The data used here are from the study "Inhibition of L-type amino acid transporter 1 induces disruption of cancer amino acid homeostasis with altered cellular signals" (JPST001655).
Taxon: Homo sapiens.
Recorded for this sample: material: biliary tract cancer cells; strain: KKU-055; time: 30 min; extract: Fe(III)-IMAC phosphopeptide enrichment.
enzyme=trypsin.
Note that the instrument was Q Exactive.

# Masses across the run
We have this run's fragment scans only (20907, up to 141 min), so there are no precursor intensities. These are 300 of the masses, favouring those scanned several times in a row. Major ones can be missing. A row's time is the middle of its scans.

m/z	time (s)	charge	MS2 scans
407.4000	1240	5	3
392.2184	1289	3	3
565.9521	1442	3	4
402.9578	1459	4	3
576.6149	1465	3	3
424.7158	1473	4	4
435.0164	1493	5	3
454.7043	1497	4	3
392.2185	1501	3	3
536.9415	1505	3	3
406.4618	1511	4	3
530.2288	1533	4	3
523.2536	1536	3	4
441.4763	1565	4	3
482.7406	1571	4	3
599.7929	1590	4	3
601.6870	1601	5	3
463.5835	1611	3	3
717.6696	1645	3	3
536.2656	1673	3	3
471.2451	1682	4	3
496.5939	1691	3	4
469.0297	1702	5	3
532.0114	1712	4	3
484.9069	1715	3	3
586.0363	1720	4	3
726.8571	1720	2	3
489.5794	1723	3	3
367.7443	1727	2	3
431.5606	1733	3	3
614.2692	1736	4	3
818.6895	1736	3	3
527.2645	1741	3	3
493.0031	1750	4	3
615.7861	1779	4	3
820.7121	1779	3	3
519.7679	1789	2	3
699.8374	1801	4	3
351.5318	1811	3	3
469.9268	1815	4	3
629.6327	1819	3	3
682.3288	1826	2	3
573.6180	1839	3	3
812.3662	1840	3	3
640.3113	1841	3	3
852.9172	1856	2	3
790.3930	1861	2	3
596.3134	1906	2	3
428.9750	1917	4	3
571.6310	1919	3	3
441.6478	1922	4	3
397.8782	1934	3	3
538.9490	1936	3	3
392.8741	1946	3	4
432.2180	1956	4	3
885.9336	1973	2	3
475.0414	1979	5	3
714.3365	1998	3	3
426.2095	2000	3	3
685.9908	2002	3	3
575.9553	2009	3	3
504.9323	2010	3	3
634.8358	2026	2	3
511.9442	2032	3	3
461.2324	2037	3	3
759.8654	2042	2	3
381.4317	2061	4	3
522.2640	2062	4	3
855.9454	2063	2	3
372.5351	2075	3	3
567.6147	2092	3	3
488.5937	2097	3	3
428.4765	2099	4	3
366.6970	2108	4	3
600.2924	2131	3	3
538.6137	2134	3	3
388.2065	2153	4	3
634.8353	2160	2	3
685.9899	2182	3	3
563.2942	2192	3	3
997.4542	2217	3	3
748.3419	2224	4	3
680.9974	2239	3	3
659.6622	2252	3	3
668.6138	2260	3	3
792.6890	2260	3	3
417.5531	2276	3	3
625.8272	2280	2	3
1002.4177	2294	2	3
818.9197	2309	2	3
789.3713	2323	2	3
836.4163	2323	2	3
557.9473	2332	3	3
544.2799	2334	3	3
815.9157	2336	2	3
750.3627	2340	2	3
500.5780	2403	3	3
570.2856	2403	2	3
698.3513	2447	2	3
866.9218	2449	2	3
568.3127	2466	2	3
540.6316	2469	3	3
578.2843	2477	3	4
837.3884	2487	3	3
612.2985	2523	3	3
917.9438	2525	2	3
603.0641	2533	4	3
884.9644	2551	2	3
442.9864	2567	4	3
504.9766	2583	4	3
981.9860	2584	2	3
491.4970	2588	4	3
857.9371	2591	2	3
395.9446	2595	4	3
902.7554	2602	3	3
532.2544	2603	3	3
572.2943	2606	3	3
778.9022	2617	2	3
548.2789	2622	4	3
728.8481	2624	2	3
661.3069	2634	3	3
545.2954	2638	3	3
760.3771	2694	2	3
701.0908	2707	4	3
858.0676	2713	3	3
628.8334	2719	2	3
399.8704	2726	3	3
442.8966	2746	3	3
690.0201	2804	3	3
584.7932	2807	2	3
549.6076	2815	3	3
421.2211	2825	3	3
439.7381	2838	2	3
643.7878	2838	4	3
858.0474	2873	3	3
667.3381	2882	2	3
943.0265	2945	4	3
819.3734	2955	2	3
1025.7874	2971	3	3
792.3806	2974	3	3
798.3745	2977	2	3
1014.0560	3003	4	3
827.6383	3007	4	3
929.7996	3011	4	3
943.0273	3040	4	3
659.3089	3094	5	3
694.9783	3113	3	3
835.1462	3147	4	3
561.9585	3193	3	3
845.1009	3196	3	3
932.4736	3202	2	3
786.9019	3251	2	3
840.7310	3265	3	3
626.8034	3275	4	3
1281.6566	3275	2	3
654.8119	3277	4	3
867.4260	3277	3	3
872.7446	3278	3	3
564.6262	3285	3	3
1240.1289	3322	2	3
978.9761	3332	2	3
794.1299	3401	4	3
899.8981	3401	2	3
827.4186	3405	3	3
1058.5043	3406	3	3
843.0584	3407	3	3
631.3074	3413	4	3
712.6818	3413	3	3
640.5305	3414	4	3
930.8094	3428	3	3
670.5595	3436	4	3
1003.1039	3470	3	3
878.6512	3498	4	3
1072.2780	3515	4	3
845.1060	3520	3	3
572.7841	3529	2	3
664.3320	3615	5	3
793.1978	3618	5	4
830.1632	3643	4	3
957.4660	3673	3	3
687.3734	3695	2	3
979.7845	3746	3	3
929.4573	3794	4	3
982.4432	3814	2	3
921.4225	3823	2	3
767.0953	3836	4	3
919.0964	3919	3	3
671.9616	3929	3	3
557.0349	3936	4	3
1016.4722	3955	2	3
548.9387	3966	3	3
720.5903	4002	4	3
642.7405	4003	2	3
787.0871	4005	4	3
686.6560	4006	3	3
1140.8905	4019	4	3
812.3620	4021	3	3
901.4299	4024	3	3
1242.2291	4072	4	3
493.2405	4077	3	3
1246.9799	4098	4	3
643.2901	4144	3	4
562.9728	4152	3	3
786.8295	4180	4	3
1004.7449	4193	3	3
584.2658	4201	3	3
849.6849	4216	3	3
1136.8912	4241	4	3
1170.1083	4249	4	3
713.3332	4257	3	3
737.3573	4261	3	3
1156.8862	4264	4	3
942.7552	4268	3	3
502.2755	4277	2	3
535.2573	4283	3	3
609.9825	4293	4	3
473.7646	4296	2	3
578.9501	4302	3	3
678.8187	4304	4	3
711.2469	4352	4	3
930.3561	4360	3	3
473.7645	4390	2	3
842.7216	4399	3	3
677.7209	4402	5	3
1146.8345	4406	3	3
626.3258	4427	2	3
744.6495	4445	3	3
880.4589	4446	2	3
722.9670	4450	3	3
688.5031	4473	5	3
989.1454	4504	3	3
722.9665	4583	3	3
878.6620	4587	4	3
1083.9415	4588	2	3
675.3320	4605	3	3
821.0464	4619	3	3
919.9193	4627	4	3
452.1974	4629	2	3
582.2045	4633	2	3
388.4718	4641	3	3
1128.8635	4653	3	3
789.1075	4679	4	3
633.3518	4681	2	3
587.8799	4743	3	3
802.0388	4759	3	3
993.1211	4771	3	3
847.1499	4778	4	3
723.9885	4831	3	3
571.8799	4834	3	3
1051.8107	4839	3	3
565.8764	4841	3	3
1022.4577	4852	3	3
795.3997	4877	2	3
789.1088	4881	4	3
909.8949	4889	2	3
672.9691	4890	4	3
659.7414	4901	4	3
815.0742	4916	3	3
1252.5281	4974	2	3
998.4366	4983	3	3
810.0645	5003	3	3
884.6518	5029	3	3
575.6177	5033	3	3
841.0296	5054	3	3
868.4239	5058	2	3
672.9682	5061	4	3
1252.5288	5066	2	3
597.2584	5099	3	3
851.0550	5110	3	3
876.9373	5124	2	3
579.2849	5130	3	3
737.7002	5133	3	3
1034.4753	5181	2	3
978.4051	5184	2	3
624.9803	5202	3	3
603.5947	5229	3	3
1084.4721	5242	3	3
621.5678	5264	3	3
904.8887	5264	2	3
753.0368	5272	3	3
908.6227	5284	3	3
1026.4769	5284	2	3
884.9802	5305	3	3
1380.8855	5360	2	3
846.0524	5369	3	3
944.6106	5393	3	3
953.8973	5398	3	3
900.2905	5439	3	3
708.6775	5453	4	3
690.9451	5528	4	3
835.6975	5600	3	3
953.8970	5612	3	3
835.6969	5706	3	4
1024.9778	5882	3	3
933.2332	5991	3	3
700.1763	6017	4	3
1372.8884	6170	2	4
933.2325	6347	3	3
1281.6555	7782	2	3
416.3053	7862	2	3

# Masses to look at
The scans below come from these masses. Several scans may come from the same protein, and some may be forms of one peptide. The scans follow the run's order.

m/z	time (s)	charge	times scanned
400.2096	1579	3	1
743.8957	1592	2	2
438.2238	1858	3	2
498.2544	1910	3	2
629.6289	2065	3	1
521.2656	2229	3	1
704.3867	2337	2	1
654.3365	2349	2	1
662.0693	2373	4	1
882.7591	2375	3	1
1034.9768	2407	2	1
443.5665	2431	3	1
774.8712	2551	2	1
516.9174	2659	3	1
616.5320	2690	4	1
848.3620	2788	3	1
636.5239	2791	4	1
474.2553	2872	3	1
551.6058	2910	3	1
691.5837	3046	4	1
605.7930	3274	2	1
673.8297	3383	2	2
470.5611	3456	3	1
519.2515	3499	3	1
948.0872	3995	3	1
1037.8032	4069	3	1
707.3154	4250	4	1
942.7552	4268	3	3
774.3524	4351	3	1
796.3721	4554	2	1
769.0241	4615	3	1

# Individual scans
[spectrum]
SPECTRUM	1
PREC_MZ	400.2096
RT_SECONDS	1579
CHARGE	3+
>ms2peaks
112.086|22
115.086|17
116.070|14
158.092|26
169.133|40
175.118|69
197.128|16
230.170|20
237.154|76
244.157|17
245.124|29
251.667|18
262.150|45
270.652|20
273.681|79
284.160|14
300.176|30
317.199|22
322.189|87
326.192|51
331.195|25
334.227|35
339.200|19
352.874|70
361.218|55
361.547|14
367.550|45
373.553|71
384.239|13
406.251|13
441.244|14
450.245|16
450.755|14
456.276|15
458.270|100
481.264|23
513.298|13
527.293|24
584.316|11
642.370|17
Leading candidate: (tmt)-SRTS(ph)PVSR
Match confidence: 95%
Alternative assignments: nothing close
Peak identities: imm R-17 = 112.086 | y1-17 = 158.092 | int PV-28 = 169.133 | y1 = 175.118 | int PV = 197.128 | intact tag = 230.170 | b2(2+) = 237.154 | y2-17 = 245.124 | y2 = 262.150 | int PVS = 284.160 | b1 = 317.199 | b4-98(2+) = 322.189 | y3 = 361.218 | prec-98(3+) = 367.550 | y4-17 = 441.244 | b2-17 = 456.276 | y4 = 458.270 | y5-98 = 527.293

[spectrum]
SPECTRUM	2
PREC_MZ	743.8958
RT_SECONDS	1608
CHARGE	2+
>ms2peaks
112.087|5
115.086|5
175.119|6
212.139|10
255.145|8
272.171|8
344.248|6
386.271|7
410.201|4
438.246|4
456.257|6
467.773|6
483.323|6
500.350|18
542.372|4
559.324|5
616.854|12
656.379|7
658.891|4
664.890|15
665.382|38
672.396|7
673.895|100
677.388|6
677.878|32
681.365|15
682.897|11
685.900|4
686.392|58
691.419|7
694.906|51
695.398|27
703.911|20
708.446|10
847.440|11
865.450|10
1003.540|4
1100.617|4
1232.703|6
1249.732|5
Leading candidate: (tmt)-RRPS(ph)PQPSPR
Match confidence: 98%
Alternative assignments: nothing close
Peak identities: imm R-17 = 112.087 | y1 = 175.119 | y2-17 = 255.145 | y2 = 272.171 | b1 = 386.271 | int PQPS = 410.201 | y4-18 = 438.246 | y4 = 456.257 | b2 = 542.372 | b8-98(2+) = 559.324 | y6 = 681.365 | prec-98(2+) = 694.906 | b4-98 = 708.446 | y8-98 = 847.440 | y9-98 = 1003.540

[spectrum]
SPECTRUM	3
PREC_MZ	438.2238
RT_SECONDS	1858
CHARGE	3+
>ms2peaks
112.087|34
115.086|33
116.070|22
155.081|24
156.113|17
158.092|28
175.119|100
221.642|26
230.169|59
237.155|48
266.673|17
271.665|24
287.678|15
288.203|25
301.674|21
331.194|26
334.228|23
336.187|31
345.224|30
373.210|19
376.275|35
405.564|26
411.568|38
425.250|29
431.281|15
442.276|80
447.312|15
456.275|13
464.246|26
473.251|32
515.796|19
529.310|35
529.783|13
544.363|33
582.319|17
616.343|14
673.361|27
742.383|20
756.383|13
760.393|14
Leading candidate: (tmt)-SRS(ph)GSSPGLR
Match confidence: 90%
Alternative assignments: (tmt)-S(ph)RSGSSPGLR - 10%
The site of the modification is ambiguous.
Peak identities, assuming the first: imm R-17 = 112.087 | int PG = 155.081 | y1-17 = 158.092 | y1 = 175.119 | y4(2+) = 221.642 | intact tag = 230.169 | b2(2+) = 237.155 | b3-98(2+) = 271.665 | y2 = 288.203 | y3 = 345.224 | prec-98(3+) = 405.564 | y4-17 = 425.250 | y4 = 442.276 | b2-17 = 456.275 | b8-98(2+) = 464.246 | y5 = 529.310 | y6 = 616.343 | y7 = 673.361 | y8-98 = 742.383

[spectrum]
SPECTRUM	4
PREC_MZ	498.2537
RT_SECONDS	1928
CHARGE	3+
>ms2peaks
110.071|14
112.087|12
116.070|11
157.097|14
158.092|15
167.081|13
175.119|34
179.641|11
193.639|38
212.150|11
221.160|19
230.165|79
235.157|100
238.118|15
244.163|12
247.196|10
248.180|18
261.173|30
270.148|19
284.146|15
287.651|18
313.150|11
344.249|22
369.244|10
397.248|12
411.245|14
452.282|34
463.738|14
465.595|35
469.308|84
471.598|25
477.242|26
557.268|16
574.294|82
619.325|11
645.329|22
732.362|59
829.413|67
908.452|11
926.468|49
Leading candidate: (tmt)-RT(ph)PPSAPSQSR
Match confidence: 99%
Alternative assignments: nothing close
Peak identities: imm R-17 = 112.087 | y1-17 = 158.092 | y1 = 175.119 | b1(2+) = 193.639 | b2-98(2+) = 235.157 | b2(2+) = 284.146 | y5(2+) = 287.651 | int PSQ = 313.150 | b6-98(2+) = 411.245 | y9(2+) = 463.738 | prec-98(3+) = 465.595 | b2-98 = 469.308 | y4 = 477.242 | y5-17 = 557.268 | y5 = 574.294 | y6 = 645.329 | y7 = 732.362 | y8 = 829.413 | y9-18 = 908.452 | y9 = 926.468

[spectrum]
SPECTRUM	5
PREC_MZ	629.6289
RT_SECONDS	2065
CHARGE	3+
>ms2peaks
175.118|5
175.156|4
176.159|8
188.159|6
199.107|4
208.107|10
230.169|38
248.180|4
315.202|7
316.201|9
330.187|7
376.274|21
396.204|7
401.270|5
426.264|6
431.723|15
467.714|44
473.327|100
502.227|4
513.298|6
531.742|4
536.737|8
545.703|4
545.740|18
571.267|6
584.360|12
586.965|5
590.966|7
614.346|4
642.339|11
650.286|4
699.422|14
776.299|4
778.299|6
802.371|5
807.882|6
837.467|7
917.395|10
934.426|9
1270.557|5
Leading candidate: (tmt)-GRSEC(cam)DS(ph)SPEPK(tmt)
Match confidence: 60%
Alternative assignments: (tmt)-GRSEC(cam)DSS(ph)PEPK(tmt) - 40%
The site of the modification is ambiguous.
Peak identities, assuming the first: intact tag = 230.169 | b4(2+) = 330.187 | y1 = 376.274 | b2-17 = 426.264 | b6(2+) = 467.714 | y2 = 473.327 | b7-98(2+) = 502.227 | b3-17 = 513.298 | b8-98(2+) = 545.740 | y3-18 = 584.360 | b4-17 = 642.339 | y4 = 699.422 | b5-17 = 802.371 | b6-17 = 917.395 | b6 = 934.426

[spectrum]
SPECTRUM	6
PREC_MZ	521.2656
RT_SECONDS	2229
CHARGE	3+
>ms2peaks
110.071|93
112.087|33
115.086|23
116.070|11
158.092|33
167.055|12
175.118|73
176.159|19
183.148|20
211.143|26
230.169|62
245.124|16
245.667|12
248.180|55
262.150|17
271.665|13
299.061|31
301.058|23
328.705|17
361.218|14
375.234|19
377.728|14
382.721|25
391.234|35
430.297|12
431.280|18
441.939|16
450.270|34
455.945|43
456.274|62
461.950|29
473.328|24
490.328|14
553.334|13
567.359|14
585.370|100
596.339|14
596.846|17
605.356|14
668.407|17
Leading candidate: (tmt)-S(ph)RSRT(ph)PLISR
Match confidence: 60%
Alternative assignments: (tmt)-SRS(ph)RT(ph)PLISR - 35%
The site of the modification is ambiguous.
Peak identities, assuming the first: imm R-17 = 112.087 | y1-17 = 158.092 | y1 = 175.118 | intact tag = 230.169 | y2-17 = 245.124 | y2 = 262.150 | b3-98(2+) = 271.665 | y3 = 375.234 | y8-98(2+) = 456.274 | y5-18 = 567.359 | y5 = 585.370 | y6-98 = 668.407

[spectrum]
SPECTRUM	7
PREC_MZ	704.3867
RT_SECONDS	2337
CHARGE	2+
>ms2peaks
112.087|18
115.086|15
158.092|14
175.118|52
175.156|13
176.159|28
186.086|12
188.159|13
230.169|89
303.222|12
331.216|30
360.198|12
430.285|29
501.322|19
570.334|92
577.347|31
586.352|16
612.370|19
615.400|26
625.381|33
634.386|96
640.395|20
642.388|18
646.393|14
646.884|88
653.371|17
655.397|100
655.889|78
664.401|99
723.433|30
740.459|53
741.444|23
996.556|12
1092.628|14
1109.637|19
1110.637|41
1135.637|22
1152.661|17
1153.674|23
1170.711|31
Leading candidate: (tmt)-TVART(ph)PLGQR
Match confidence: 99%
Alternative assignments: nothing close
Peak identities: imm R-17 = 112.087 | y1-17 = 158.092 | y1 = 175.118 | intact tag = 230.169 | a1 = 303.222 | b1 = 331.216 | y3 = 360.198 | b2 = 430.285 | b3 = 501.322 | y5 = 570.334 | b4-17 = 640.395 | y6-98 = 653.371 | prec-98(2+) = 655.397 | b5-98 = 740.459

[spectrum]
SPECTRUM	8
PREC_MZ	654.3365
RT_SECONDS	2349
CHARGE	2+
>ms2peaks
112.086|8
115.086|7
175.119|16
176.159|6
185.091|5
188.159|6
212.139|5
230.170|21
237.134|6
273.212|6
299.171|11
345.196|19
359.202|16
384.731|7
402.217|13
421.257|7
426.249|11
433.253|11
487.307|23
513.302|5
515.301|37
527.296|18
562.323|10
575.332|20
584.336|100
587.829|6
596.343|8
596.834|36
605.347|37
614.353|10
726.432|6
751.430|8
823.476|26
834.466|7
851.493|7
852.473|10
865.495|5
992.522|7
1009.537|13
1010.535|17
Leading candidate: (tmt)-DGLPRT(ph)PSR
Match confidence: 98%
Alternative assignments: nothing close
Peak identities: imm R-17 = 112.086 | y1 = 175.119 | intact tag = 230.170 | b1 = 345.196 | y3 = 359.202 | b5(2+) = 384.731 | b2 = 402.217 | b6-98(2+) = 426.249 | y8-98(2+) = 433.253 | a3 = 487.307 | b3 = 515.301 | prec-98(2+) = 605.347 | b5-17 = 751.430 | b6-98 = 851.493 | y8-98 = 865.495

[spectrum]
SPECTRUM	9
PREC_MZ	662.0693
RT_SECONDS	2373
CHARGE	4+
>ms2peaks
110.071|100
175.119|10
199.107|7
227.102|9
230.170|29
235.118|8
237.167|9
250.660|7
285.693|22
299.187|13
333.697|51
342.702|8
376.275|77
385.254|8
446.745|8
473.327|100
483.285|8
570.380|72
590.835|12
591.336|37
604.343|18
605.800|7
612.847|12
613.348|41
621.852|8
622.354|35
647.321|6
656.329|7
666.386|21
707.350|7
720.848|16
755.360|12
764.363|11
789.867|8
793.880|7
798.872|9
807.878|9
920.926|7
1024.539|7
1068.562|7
Leading candidate: (tmt)-GRGPS(ph)PEGSSSTESSPEHPPK(tmt)
Match confidence: 98%
Alternative assignments: nothing close
Peak identities: imm H = 110.071 | int PE-28 = 199.107 | int PE = 227.102 | intact tag = 230.170 | int HP = 235.118 | y2(2+) = 237.167 | b3(2+) = 250.660 | y3(2+) = 285.693 | b4(2+) = 299.187 | b5-98(2+) = 333.697 | y1 = 376.275 | b7-98(2+) = 446.745 | y2 = 473.327 | b3-17 = 483.285 | y3 = 570.380 | b11-98(2+) = 605.800 | b12-98(2+) = 656.329 | b5-98 = 666.386 | b13-98(2+) = 720.848 | b5 = 764.363 | b15-98(2+) = 807.878 | b17-98(2+) = 920.926

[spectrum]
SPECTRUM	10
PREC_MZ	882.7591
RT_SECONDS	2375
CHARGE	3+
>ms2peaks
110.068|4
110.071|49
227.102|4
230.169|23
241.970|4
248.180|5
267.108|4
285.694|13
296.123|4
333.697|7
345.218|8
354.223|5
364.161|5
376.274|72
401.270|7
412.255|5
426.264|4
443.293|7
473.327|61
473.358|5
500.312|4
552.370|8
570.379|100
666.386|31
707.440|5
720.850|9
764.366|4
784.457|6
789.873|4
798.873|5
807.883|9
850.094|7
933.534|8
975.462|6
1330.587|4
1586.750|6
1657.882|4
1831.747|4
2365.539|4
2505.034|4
Leading candidate: (tmt)-GRGPS(ph)PEGSSSTESSPEHPPK(tmt) as its M+1 isotope
Match confidence: 85%
Alternative assignments: nothing close
Peak identities: imm H = 110.071 | int PE = 227.102 | intact tag = 230.169 | int EH = 267.108 | y3(2+) = 285.694 | b5-98(2+) = 333.697 | y4(2+) = 354.223 | int PEH = 364.161 | y1 = 376.274 | b2-17 = 426.264 | b2 = 443.293 | y2 = 473.327 | b3 = 500.312 | y3-18 = 552.370 | y3 = 570.379 | b5-98 = 666.386 | y4 = 707.440 | b13-98(2+) = 720.850 | b5 = 764.366 | b15-98(2+) = 807.883 | y6 = 933.534

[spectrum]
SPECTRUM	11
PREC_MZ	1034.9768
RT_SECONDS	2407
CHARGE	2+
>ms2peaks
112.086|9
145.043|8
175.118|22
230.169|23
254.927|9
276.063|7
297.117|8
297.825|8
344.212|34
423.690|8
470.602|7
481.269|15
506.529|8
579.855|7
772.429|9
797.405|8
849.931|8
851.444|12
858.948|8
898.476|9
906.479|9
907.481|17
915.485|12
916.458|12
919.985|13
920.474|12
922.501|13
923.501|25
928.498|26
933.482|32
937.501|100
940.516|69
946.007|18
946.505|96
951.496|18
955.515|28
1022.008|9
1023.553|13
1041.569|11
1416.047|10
Leading candidate: (tmt)-NHS(ph)GSRT(ph)PPVALNSSR
Match confidence: 30%
Alternative assignments: (tmt)-NHSGS(ph)RT(ph)PPVALNSSR - 20%; (tmt)-NHS(ph)GS(ph)RTPPVALNSSR - 10%; (tmt)-NHS(ph)GSRTPPVALNSS(ph)R - 5%
The site of the modification is ambiguous.
Peak identities, assuming the first: imm R-17 = 112.086 | y1 = 175.118 | intact tag = 230.169 | b1 = 344.212 | b2 = 481.269 | y9-18 = 922.501 | y9-17 = 923.501 | y9 = 940.516 | y10-98 = 1023.553

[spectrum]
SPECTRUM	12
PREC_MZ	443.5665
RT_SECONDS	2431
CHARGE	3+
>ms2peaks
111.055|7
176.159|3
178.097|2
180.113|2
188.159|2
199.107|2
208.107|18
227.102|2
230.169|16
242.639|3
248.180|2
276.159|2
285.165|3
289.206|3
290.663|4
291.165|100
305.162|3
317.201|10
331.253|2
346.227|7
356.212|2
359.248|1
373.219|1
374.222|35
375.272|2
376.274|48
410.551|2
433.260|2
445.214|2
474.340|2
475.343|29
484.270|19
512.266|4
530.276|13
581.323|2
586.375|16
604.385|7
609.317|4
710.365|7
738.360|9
Leading candidate: (tmt)-SGSS(ph)PEVK(tmt)
Match confidence: 90%
Alternative assignments: (tmt)-SGS(ph)SPEVK(tmt) - 10%
The site of the modification is ambiguous.
Peak identities, assuming the first: int PE-28 = 199.107 | int PE = 227.102 | intact tag = 230.169 | a1 = 289.206 | b1 = 317.201 | a2 = 346.227 | b2-18 = 356.212 | y1-17 = 359.248 | b2 = 374.222 | y1 = 376.274 | a3 = 433.260 | y2 = 475.343 | b4-98 = 530.276 | y3-18 = 586.375 | y3 = 604.385

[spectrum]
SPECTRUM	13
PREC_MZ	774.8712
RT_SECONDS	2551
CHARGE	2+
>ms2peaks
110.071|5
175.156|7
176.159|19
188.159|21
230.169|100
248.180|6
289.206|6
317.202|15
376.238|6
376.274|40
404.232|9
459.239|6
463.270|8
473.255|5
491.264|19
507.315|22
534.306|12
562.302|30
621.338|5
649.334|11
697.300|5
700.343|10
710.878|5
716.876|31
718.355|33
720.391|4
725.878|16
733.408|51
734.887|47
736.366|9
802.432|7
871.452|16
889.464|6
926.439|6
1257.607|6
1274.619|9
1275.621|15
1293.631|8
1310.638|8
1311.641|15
Leading candidate: (tmt)-SSSASS(ph)PEMK(tmt)
Match confidence: 99%
Alternative assignments: nothing close
Peak identities: intact tag = 230.169 | a1 = 289.206 | b1 = 317.202 | a2 = 376.238 | y1 = 376.274 | b2 = 404.232 | a3 = 463.270 | b3-18 = 473.255 | b3 = 491.264 | y2 = 507.315 | a4 = 534.306 | b4 = 562.302 | a5 = 621.338 | b5 = 649.334 | b6-98 = 718.355 | prec-98(2+) = 725.878 | y4 = 733.408 | y5-98 = 802.432 | y6-98 = 889.464

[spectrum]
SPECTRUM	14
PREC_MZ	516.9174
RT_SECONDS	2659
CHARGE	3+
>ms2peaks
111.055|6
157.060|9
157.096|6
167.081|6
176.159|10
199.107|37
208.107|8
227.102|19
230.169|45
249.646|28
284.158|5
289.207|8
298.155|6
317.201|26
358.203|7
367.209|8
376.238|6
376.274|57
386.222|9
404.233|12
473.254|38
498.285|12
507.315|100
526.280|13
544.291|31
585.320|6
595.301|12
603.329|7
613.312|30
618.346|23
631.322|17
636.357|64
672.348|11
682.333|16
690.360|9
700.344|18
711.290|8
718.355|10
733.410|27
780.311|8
The same neutral mass as scan 13, in a different charge state, but 2 min later. A modification may sit on another residue here, which would move the fragments between the two sites. Recurring here: that scan's b1, b2, y1, y2 and y4.
Leading candidate: (tmt)-SSS(ph)ASSPEMK(tmt)
Match confidence: 85%
Alternative assignments: (tmt)-SS(ph)SASSPEMK(tmt) - 5%
The site of the modification is ambiguous.
Peak identities, assuming the first: int PE-28 = 199.107 | int PE = 227.102 | intact tag = 230.169 | a1 = 289.207 | b1 = 317.201 | y4-18(2+) = 358.203 | y4(2+) = 367.209 | a2 = 376.238 | y1 = 376.274 | b2-18 = 386.222 | b2 = 404.233 | b3-98 = 473.254 | y2 = 507.315 | b4-98 = 544.291 | y3-18 = 618.346 | b5-98 = 631.322 | y3 = 636.357 | b5-18 = 711.290 | b6-98 = 718.355 | y4 = 733.410

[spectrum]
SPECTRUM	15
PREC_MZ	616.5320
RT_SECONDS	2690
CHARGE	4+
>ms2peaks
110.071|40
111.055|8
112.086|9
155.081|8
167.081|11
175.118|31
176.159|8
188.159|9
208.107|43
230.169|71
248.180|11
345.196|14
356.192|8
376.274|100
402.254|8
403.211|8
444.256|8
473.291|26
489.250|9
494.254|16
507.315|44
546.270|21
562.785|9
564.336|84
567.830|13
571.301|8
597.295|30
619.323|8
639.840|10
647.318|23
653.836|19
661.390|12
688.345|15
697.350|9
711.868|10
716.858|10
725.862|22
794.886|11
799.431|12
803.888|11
Leading candidate: (tmt)-DGSGTPSRHS(ph)LSGSS(ph)PGMK(tmt)
Match confidence: 80%
Alternative assignments: (tmt)-DGSGTPSRHS(ph)LSGS(ph)SPGMK(tmt) - 15%
The site of the modification is ambiguous.
Peak identities, assuming the first: imm H = 110.071 | imm R-17 = 112.086 | int PG = 155.081 | intact tag = 230.169 | b1 = 345.196 | y1 = 376.274 | b3 = 489.250 | b8(2+) = 494.254 | y2 = 507.315 | b4 = 546.270 | b9(2+) = 562.785 | y3 = 564.336 | b10-98(2+) = 597.295 | a5 = 619.323 | b5 = 647.318 | b11-98(2+) = 653.836 | y4 = 661.390 | b12-98(2+) = 697.350 | b13-98(2+) = 725.862

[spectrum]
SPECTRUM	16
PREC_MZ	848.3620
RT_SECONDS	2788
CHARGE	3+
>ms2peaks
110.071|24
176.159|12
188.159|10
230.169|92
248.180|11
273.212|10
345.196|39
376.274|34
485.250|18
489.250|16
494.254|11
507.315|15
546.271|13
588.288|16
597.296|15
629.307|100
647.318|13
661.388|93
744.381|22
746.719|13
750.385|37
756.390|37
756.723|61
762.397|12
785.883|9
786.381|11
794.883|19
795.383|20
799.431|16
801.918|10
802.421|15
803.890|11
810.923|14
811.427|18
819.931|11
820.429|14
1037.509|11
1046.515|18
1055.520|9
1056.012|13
Leading candidate: (tmt)-DGSGTPS(ph)RHSLS(ph)GSS(ph)PGMK(tmt)
Match confidence: 25%
Alternative assignments: (tmt)-DGSGTPS(ph)RHSLSGS(ph)S(ph)PGMK(tmt) - 20%; (tmt)-DGSGTPSRHS(ph)LS(ph)GSS(ph)PGMK(tmt) - 20%; (tmt)-DGSGTPSRHS(ph)LSGS(ph)S(ph)PGMK(tmt) - 20%
The site of the modification is ambiguous.
Peak identities, assuming the first: imm H = 110.071 | intact tag = 230.169 | b1 = 345.196 | y1 = 376.274 | b8-98(2+) = 485.250 | b3 = 489.250 | y2 = 507.315 | b4 = 546.271 | b10-98(2+) = 597.296 | b5-18 = 629.307 | b5 = 647.318 | y4 = 661.388

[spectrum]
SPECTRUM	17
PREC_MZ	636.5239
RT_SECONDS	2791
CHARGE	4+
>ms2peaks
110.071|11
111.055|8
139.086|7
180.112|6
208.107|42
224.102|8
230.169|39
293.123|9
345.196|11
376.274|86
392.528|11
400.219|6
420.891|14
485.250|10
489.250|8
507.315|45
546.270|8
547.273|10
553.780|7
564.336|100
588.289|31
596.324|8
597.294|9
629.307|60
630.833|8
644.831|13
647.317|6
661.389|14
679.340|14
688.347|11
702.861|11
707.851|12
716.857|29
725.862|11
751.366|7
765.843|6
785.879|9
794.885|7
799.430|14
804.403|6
Leading candidate: (tmt)-DGSGTPS(ph)RHSLSGS(ph)S(ph)PGMK(tmt)
Match confidence: 25%
Alternative assignments: (tmt)-DGSGTPS(ph)RHSLS(ph)GSS(ph)PGMK(tmt) - 25%; (tmt)-DGSGT(ph)PSRHSLSGS(ph)S(ph)PGMK(tmt) - 15%; (tmt)-DGSGT(ph)PSRHSLS(ph)GSS(ph)PGMK(tmt) - 15%
The site of the modification is ambiguous.
Peak identities, assuming the first: imm H = 110.071 | intact tag = 230.169 | b1 = 345.196 | y1 = 376.274 | b8-98(2+) = 485.250 | b3 = 489.250 | y2 = 507.315 | b4 = 546.270 | b9-98(2+) = 553.780 | y3 = 564.336 | b10-98(2+) = 597.294 | b5-18 = 629.307 | b5 = 647.317 | y4 = 661.389 | b13-98(2+) = 725.862 | b13-18(2+) = 765.843

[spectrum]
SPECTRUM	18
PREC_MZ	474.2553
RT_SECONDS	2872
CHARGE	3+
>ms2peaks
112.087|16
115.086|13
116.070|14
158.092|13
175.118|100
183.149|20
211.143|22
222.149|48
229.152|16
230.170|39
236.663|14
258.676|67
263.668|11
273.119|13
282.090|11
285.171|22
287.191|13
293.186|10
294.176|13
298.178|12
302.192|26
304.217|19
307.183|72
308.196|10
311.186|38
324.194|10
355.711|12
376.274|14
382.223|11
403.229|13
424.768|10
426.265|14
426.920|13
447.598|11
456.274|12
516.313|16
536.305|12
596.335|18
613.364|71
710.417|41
Leading candidate: (tmt)-GRTS(ph)PPLLDR
Match confidence: 65%
Alternative assignments: (tmt)-GRT(ph)SPPLLDR - 35%
The site of the modification is ambiguous.
Peak identities, assuming the first: imm R-17 = 112.087 | y1-17 = 158.092 | y1 = 175.118 | int PL-28 = 183.149 | int PL = 211.143 | b2(2+) = 222.149 | intact tag = 230.170 | b3-18(2+) = 263.668 | y2-17 = 273.119 | b1 = 287.191 | y5-18(2+) = 298.178 | y5(2+) = 307.183 | int PPL = 308.196 | y6(2+) = 355.711 | y3 = 403.229 | b2-17 = 426.265 | y4 = 516.313 | int PPLLD = 536.305 | y5-17 = 596.335 | y5 = 613.364 | y6 = 710.417

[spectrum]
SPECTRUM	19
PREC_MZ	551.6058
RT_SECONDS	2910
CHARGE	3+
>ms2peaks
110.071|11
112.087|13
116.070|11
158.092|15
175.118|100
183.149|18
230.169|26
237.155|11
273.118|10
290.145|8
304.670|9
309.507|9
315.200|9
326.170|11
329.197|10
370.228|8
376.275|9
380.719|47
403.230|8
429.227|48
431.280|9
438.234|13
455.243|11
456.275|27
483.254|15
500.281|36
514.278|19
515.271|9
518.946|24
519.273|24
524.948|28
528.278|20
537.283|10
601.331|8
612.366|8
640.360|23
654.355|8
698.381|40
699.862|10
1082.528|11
Leading candidate: (tmt)-SRPSMS(ph)PTPLDR
Match confidence: 99%
Alternative assignments: nothing close
Peak identities: imm R-17 = 112.087 | y1-17 = 158.092 | y1 = 175.118 | intact tag = 230.169 | b2(2+) = 237.155 | y2-17 = 273.118 | y2 = 290.145 | int PLD = 326.170 | b4(2+) = 329.197 | y3 = 403.230 | b6-98(2+) = 429.227 | b2-17 = 456.275 | y4-17 = 483.254 | y4 = 500.281 | prec-98(3+) = 518.946 | b8-98(2+) = 528.278 | y5 = 601.331 | b4-17 = 640.360 | y6 = 698.381 | y10-98 = 1082.528

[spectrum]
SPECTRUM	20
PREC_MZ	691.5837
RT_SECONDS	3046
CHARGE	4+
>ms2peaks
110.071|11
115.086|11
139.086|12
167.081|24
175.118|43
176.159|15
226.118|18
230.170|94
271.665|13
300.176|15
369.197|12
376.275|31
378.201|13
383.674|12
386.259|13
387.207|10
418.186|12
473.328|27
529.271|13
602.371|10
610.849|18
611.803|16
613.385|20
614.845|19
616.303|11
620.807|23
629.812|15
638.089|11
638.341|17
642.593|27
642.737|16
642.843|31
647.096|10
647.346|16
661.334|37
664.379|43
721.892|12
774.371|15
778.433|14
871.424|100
Leading candidate: (tmt)-SRS(ph)GS(ph)SQELDVK(tmt)PSASPQER
Match confidence: 50%
Alternative assignments: (tmt)-S(ph)RSGS(ph)SQELDVK(tmt)PSASPQER - 35%
The site of the modification is ambiguous.
Peak identities, assuming the first: y1 = 175.118 | intact tag = 230.170 | b3-98(2+) = 271.665 | b4-98(2+) = 300.176 | b5-98(2+) = 383.674 | y4 = 529.271 | int K(tmt)PSA = 613.385 | y9(2+) = 614.845 | y5 = 616.303 | y10(2+) = 664.379 | y11(2+) = 721.892 | y7 = 774.371 | y12(2+) = 778.433 | y8 = 871.424

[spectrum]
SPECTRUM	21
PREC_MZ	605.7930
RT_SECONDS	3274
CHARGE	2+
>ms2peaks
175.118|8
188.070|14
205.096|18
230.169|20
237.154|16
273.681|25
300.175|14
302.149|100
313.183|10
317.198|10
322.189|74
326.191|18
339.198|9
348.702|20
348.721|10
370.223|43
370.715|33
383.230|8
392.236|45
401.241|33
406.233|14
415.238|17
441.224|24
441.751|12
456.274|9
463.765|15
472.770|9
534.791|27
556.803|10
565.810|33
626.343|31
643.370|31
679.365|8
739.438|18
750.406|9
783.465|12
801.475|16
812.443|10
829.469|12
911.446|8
Leading candidate: (tmt)-SRTS(ph)PAPW
Match confidence: 90%
Alternative assignments: (tmt)-SRT(ph)SPAPW - 5%
The site of the modification is ambiguous.
Peak identities, assuming the first: y1 = 205.096 | intact tag = 230.169 | y2 = 302.149 | b1 = 317.198 | b4-98(2+) = 322.189 | b5-98(2+) = 370.715 | b6-98(2+) = 406.233 | b2-17 = 456.274 | prec-98(2+) = 556.803 | b4-98 = 643.370

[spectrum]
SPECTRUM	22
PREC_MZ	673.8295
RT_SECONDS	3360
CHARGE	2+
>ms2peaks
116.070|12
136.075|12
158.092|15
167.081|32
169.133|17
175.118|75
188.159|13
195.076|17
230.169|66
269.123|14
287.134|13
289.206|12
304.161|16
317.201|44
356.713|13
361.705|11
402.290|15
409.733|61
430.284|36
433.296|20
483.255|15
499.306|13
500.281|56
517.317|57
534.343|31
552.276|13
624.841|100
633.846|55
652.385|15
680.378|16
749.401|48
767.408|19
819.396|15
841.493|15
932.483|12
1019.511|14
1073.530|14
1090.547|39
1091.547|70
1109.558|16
Leading candidate: (tmt)-SLSYS(ph)PVER
Match confidence: 99%
Alternative assignments: nothing close
Peak identities: imm Y = 136.075 | y1-17 = 158.092 | y1 = 175.118 | intact tag = 230.169 | y2-17 = 287.134 | a1 = 289.206 | y2 = 304.161 | b1 = 317.201 | a2 = 402.290 | b2 = 430.284 | y4-17 = 483.255 | b3-18 = 499.306 | y4 = 500.281 | b3 = 517.317 | prec-98(2+) = 624.841 | a4 = 652.385 | b4 = 680.378 | b5-98 = 749.401 | y7-98 = 819.396 | y8-98 = 932.483

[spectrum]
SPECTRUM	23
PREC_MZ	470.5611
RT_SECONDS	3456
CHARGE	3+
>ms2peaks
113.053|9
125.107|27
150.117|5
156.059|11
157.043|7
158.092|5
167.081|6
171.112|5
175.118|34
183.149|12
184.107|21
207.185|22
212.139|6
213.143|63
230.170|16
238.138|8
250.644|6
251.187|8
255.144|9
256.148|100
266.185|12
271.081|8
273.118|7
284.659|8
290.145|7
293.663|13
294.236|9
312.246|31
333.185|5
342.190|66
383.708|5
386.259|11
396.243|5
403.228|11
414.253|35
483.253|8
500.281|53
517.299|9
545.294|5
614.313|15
Relative to scan 19, the neutral mass is about 243.13 Da lighter. Shared peaks include that scan's y1, y2, y3 and y4.
Leading candidate: (tmt)-PSMS(ph)PTPLDR
Match confidence: 75%
Alternative assignments: (tmt)-PSMSPT(ph)PLDR - 20%
The site of the modification is ambiguous.
Peak identities, assuming the first: y1-17 = 158.092 | y1 = 175.118 | intact tag = 230.170 | y4(2+) = 250.644 | y2-17 = 273.118 | y2 = 290.145 | a2 = 386.259 | b2-18 = 396.243 | y3 = 403.228 | b2 = 414.253 | y4-17 = 483.253 | y4 = 500.281 | a3 = 517.299 | b3 = 545.294 | b4-98 = 614.313

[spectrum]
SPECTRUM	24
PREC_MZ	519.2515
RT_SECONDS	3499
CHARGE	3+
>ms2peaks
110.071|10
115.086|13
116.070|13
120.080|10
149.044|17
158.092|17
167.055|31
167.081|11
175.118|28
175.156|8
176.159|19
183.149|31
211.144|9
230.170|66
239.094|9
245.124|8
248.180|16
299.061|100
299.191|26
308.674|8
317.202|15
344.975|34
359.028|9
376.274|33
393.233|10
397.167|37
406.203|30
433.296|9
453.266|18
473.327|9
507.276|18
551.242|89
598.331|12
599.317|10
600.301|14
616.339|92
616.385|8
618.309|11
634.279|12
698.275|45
Leading candidate: (tmt)-S(ph)PGM(ox)LEPLGSSR
Match confidence: 99%
Alternative assignments: nothing close
Peak identities: y1-17 = 158.092 | y1 = 175.118 | int PL-28 = 183.149 | int PL = 211.144 | intact tag = 230.170 | y2-17 = 245.124 | y6(2+) = 308.674 | b1 = 397.167 | y4 = 406.203 | b3-98 = 453.266 | b3 = 551.242 | y6-18 = 598.331 | y6-17 = 599.317 | b4-98 = 600.301 | y6 = 616.339 | b4-64 = 634.279 | b4 = 698.275

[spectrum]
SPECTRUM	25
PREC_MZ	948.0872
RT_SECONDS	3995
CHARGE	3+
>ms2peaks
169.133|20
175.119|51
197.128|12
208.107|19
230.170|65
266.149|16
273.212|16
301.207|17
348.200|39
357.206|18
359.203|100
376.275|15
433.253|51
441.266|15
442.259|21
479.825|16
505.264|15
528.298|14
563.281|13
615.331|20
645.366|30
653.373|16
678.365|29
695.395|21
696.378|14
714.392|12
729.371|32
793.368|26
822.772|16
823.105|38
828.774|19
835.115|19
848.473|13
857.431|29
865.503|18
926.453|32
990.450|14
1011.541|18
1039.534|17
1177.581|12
Leading candidate: (tmt)-AGM(ox)S(ph)SNQSISS(ph)PVLDAVPRT(ph)PSR
Match confidence: 35%
Alternative assignments: (tmt)-AGM(ox)SS(ph)NQSISS(ph)PVLDAVPRT(ph)PSR - 20%; (tmt)-AGM(ox)S(ph)SNQSIS(ph)SPVLDAVPRT(ph)PSR - 10%; (tmt)-AGM(ox)SSNQS(ph)ISS(ph)PVLDAVPRT(ph)PSR - 5%
The site of the modification is ambiguous.
Peak identities, assuming the first: int PV-28 = 169.133 | y1 = 175.119 | int PV = 197.128 | intact tag = 230.170 | a1 = 273.212 | b1 = 301.207 | y6-98(2+) = 348.200 | y3 = 359.203 | y8-98(2+) = 433.253 | b3-64 = 441.266 | b3 = 505.264 | y12-98(2+) = 645.366 | y6-98 = 695.395 | y6 = 793.368 | y8-98 = 865.503 | b8-98 = 990.450

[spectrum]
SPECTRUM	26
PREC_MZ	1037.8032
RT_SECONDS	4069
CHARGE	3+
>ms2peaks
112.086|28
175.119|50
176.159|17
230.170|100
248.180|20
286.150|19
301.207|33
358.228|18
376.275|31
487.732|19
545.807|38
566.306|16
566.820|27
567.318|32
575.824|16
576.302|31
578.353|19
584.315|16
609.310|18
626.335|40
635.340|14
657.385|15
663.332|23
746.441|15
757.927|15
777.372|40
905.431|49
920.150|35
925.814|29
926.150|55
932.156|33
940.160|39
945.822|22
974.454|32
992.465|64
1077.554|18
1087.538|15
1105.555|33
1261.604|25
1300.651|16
Leading candidate: (tmt)-AGMSSNQSISS(ph)PVLDAVPRT(ph)PS(ph)RER
Match confidence: 50%
Alternative assignments: (tmt)-AGMSSNQSIS(ph)S(ph)PVLDAVPRTPS(ph)RER - 15%; (tmt)-AGMSSNQSIS(ph)SPVLDAVPRT(ph)PS(ph)RER - 10%; (tmt)-AGMSSNQSIS(ph)S(ph)PVLDAVPRT(ph)PSRER - 5%
The site of the modification is ambiguous.
Peak identities, assuming the first: imm R-17 = 112.086 | y1 = 175.119 | intact tag = 230.170 | y2-18 = 286.150 | b1 = 301.207 | b2 = 358.228 | b4 = 576.302 | y5-98 = 626.335 | a5 = 635.340 | b5 = 663.332 | b6 = 777.372 | b7 = 905.431 | b8-18 = 974.454 | b8 = 992.465 | a9 = 1077.554 | b9-18 = 1087.538 | b9 = 1105.555 | b11-98 = 1261.604

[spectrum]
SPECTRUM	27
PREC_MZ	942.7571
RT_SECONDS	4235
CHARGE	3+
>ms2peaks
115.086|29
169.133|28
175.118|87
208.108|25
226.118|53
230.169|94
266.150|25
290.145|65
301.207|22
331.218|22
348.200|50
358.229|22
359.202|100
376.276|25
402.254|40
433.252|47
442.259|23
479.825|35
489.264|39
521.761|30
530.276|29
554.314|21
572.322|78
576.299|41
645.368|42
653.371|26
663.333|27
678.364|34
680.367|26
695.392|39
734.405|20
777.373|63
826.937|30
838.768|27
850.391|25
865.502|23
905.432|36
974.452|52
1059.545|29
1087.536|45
Leading candidate: (tmt)-AGMSSNQS(ph)ISS(ph)PVLDAVPRT(ph)PSR
Match confidence: 55%
Alternative assignments: (tmt)-AGMSSNQSIS(ph)S(ph)PVLDAVPRT(ph)PSR - 30%; (tmt)-AGMSSNQS(ph)IS(ph)SPVLDAVPRT(ph)PSR - 10%
The site of the modification is ambiguous.
Peak identities, assuming the first: y1 = 175.118 | intact tag = 230.169 | b1 = 301.207 | y6-98(2+) = 348.200 | b2 = 358.229 | y3 = 359.202 | y8-98(2+) = 433.252 | b3 = 489.264 | b4 = 576.299 | y12-98(2+) = 645.368 | b5 = 663.333 | y6-98 = 695.392 | b6 = 777.373 | y8-98 = 865.502 | b7 = 905.432 | b8-98 = 974.452 | b9-98 = 1087.536

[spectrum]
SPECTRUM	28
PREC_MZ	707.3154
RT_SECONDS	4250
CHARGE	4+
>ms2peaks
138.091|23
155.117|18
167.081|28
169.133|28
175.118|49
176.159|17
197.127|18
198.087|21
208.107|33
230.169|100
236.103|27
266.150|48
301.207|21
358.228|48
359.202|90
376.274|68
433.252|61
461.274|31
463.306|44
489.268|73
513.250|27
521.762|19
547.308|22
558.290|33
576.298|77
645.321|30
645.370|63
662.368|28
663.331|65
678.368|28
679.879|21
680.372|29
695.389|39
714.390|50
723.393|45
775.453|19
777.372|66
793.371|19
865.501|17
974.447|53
Leading candidate: (tmt)-AGMSSNQS(ph)ISS(ph)PVLDAVPRT(ph)PSR
Match confidence: 50%
Alternative assignments: (tmt)-AGMSSNQSIS(ph)S(ph)PVLDAVPRT(ph)PSR - 30%; (tmt)-AGMSSNQS(ph)IS(ph)SPVLDAVPRT(ph)PSR - 15%
The site of the modification is ambiguous.
Peak identities, assuming the first: int PV-28 = 169.133 | y1 = 175.118 | int PV = 197.127 | intact tag = 230.169 | b1 = 301.207 | b2 = 358.228 | y3 = 359.202 | y8-98(2+) = 433.252 | a3 = 461.274 | b3 = 489.268 | y10-98(2+) = 547.308 | b4-18 = 558.290 | b4 = 576.298 | b5-18 = 645.321 | y12-98(2+) = 645.370 | b5 = 663.331 | y6-98 = 695.389 | b6 = 777.372 | y6 = 793.371 | y8-98 = 865.501 | b8-98 = 974.447

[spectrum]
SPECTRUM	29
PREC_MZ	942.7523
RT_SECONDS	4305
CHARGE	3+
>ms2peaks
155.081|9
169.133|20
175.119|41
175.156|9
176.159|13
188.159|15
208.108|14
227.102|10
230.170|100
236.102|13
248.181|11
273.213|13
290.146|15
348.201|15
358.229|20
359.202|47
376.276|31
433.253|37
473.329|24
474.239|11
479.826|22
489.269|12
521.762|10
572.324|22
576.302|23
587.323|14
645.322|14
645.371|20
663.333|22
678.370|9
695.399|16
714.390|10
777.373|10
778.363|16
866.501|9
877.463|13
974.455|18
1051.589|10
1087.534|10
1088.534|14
Leading candidate: (tmt)-AGMSSNQS(ph)ISS(ph)PVLDAVPRT(ph)PSR
Match confidence: 60%
Alternative assignments: (tmt)-AGMSSNQSIS(ph)S(ph)PVLDAVPRT(ph)PSR - 20%; (tmt)-AGMSSNQS(ph)IS(ph)SPVLDAVPRT(ph)PSR - 10%
The site of the modification is ambiguous.
Peak identities, assuming the first: y1 = 175.119 | intact tag = 230.170 | a1 = 273.213 | y6-98(2+) = 348.201 | b2 = 358.229 | y3 = 359.202 | y8-98(2+) = 433.253 | b3 = 489.269 | b4 = 576.302 | b5-18 = 645.322 | y12-98(2+) = 645.371 | b5 = 663.333 | y6-98 = 695.399 | b6 = 777.373 | b8-98 = 974.455 | b9-98 = 1087.534

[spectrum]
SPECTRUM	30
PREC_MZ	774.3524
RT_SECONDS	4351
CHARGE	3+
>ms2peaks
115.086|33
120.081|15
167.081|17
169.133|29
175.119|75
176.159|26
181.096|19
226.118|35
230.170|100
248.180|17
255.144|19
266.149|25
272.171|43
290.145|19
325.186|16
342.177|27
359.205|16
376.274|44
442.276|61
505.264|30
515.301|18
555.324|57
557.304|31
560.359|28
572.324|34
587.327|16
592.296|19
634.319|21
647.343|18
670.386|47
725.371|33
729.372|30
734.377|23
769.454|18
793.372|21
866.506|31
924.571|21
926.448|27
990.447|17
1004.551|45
Leading candidate: (tmt)-AGM(ox)SSNQS(ph)ISS(ph)PVLDAVPR
Match confidence: 45%
Alternative assignments: (tmt)-AGM(ox)SSNQSIS(ph)S(ph)PVLDAVPR - 30%; (tmt)-AGM(ox)SSNQS(ph)IS(ph)SPVLDAVPR - 10%; (tmt)-AGM(ox)SS(ph)NQSISS(ph)PVLDAVPR - 5%
The site of the modification is ambiguous.
Peak identities, assuming the first: y1 = 175.119 | intact tag = 230.170 | y2-17 = 255.144 | y2 = 272.171 | y4 = 442.276 | b3 = 505.264 | y5 = 557.304 | b4 = 592.296 | y6 = 670.386 | b6-64 = 729.372 | y7 = 769.454 | b6 = 793.372 | y8 = 866.506 | b8-98 = 990.447

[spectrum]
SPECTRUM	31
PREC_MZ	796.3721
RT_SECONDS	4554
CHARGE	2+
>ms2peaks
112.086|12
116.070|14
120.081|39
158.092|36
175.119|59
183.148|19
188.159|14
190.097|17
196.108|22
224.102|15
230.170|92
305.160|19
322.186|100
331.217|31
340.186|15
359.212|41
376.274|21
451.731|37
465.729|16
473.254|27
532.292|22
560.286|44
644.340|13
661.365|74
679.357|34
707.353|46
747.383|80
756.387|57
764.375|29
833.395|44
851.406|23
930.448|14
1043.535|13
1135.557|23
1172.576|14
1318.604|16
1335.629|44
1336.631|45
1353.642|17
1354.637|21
Leading candidate: (tmt)-ENSFGS(ph)PLEFR
Match confidence: 99%
Alternative assignments: nothing close
Peak identities: imm R-17 = 112.086 | imm F = 120.081 | y1-17 = 158.092 | y1 = 175.119 | intact tag = 230.170 | y2-17 = 305.160 | y2 = 322.186 | a1 = 331.217 | int PLE = 340.186 | b1 = 359.212 | b2 = 473.254 | a3 = 532.292 | b3 = 560.286 | y5-17 = 644.340 | y5 = 661.365 | a4 = 679.357 | b4 = 707.353 | prec-98(2+) = 747.383 | b5 = 764.375 | b6-98 = 833.395 | b7-98 = 930.448 | b8-98 = 1043.535 | y10-98 = 1135.557 | b9-98 = 1172.576

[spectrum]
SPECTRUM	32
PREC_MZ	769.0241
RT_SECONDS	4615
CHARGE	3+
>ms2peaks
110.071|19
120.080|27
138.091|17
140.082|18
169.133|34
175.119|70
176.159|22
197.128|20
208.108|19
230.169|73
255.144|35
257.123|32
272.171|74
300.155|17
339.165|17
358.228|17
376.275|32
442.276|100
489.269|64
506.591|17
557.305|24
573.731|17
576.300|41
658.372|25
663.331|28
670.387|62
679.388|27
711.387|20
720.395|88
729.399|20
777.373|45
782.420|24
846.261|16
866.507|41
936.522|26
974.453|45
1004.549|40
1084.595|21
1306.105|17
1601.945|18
Leading candidate: (tmt)-AGMSSNQS(ph)ISS(ph)PVLDAVPR
Match confidence: 50%
Alternative assignments: (tmt)-AGMSSNQSIS(ph)S(ph)PVLDAVPR - 30%; (tmt)-AGMSSNQS(ph)IS(ph)SPVLDAVPR - 20%
The site of the modification is ambiguous.
Peak identities, assuming the first: int PV-28 = 169.133 | y1 = 175.119 | int PV = 197.128 | intact tag = 230.169 | y2-17 = 255.144 | y2 = 272.171 | int LDA = 300.155 | b2 = 358.228 | y4 = 442.276 | b3 = 489.269 | y5 = 557.305 | b4 = 576.300 | b5 = 663.331 | y6 = 670.387 | b6 = 777.373 | y8 = 866.507 | b8-98 = 974.453

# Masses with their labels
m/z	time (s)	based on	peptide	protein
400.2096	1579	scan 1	(tmt)-SRTS(ph)PVSR	SRRM2
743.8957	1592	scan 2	(tmt)-RRPS(ph)PQPSPR	SRRM2
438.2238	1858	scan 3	(tmt)-SRS(ph)GSSPGLR (site uncertain)	SRRM2
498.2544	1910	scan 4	(tmt)-RT(ph)PPSAPSQSR	SRRM2
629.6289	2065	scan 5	(tmt)-GRSEC(cam)DS(ph)SPEPK(tmt) (site uncertain)	SRRM2
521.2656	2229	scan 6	(tmt)-S(ph)RSRT(ph)PLISR (site uncertain)	SRRM2
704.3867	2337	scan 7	(tmt)-TVART(ph)PLGQR	SRRM2
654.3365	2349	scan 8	(tmt)-DGLPRT(ph)PSR	SRRM2
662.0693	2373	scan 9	(tmt)-GRGPS(ph)PEGSSSTESSPEHPPK(tmt)	SRRM2
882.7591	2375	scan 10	(tmt)-GRGPS(ph)PEGSSSTESSPEHPPK(tmt) as its M+1 isotope	SRRM2
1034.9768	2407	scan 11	(tmt)-NHS(ph)GSRT(ph)PPVALNSSR (only a guess)	SRRM2, if the peptide is right
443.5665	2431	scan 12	(tmt)-SGSS(ph)PEVK(tmt) (site uncertain)	SRRM2
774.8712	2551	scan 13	(tmt)-SSSASS(ph)PEMK(tmt)	SRRM2
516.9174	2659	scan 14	(tmt)-SSS(ph)ASSPEMK(tmt) (site uncertain)	SRRM2
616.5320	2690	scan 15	(tmt)-DGSGTPSRHS(ph)LSGSS(ph)PGMK(tmt) (site uncertain)	SRRM2
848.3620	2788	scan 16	(tmt)-DGSGTPS(ph)RHSLS(ph)GSS(ph)PGMK(tmt) (site uncertain)	SRRM2
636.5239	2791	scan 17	(tmt)-DGSGTPS(ph)RHSLSGS(ph)S(ph)PGMK(tmt) (only a guess)	SRRM2, if the peptide is right
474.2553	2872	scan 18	(tmt)-GRTS(ph)PPLLDR (site uncertain)	SRRM2
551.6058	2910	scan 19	(tmt)-SRPSMS(ph)PTPLDR	SRRM2
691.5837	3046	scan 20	(tmt)-SRS(ph)GS(ph)SQELDVK(tmt)PSASPQER (site uncertain)	SRRM2
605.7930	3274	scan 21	(tmt)-SRTS(ph)PAPW (site uncertain)	SRRM2
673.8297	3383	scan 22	(tmt)-SLSYS(ph)PVER	SRRM2
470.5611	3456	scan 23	(tmt)-PSMS(ph)PTPLDR (site uncertain)	SRRM2
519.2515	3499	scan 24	(tmt)-S(ph)PGM(ox)LEPLGSSR	SRRM2
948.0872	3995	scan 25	(tmt)-AGM(ox)S(ph)SNQSISS(ph)PVLDAVPRT(ph)PSR (only a guess)	SRRM2, if the peptide is right
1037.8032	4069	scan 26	(tmt)-AGMSSNQSISS(ph)PVLDAVPRT(ph)PS(ph)RER (site uncertain)	SRRM2
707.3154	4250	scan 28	(tmt)-AGMSSNQS(ph)ISS(ph)PVLDAVPRT(ph)PSR (site uncertain)	SRRM2
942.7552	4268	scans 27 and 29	(tmt)-AGMSSNQS(ph)ISS(ph)PVLDAVPRT(ph)PSR (site uncertain)	SRRM2
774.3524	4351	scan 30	(tmt)-AGM(ox)SSNQS(ph)ISS(ph)PVLDAVPR (site uncertain)	SRRM2
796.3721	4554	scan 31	(tmt)-ENSFGS(ph)PLEFR	SRRM2
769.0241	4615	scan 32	(tmt)-AGMSSNQS(ph)ISS(ph)PVLDAVPR (site uncertain)	SRRM2

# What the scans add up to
- Scans 1, 2, 3, 4, 5, 6, 7, 8, 9, 10, 12, 13, 14, 15, 16, 18, 19, 20, 21, 22, 23, 24, 26, 27, 28, 29, 30, 31 and 32: 23 peptides of Serine/arginine repetitive matrix protein 2 (SRRM2, Q9UQ35). These scans cover residues 1324-1334, 1394-1437, 1439-1467, 1476-1487, 1527-1556, 1598-1605, 1644-1664, 1854-1861, 1876-1885, 1890-1897, 2118-2129, 2132-2143, 2395-2404, 2408-2418 and 2690-2708 of its 2752 residues. Scans 11, 17 and 25 may belong here too.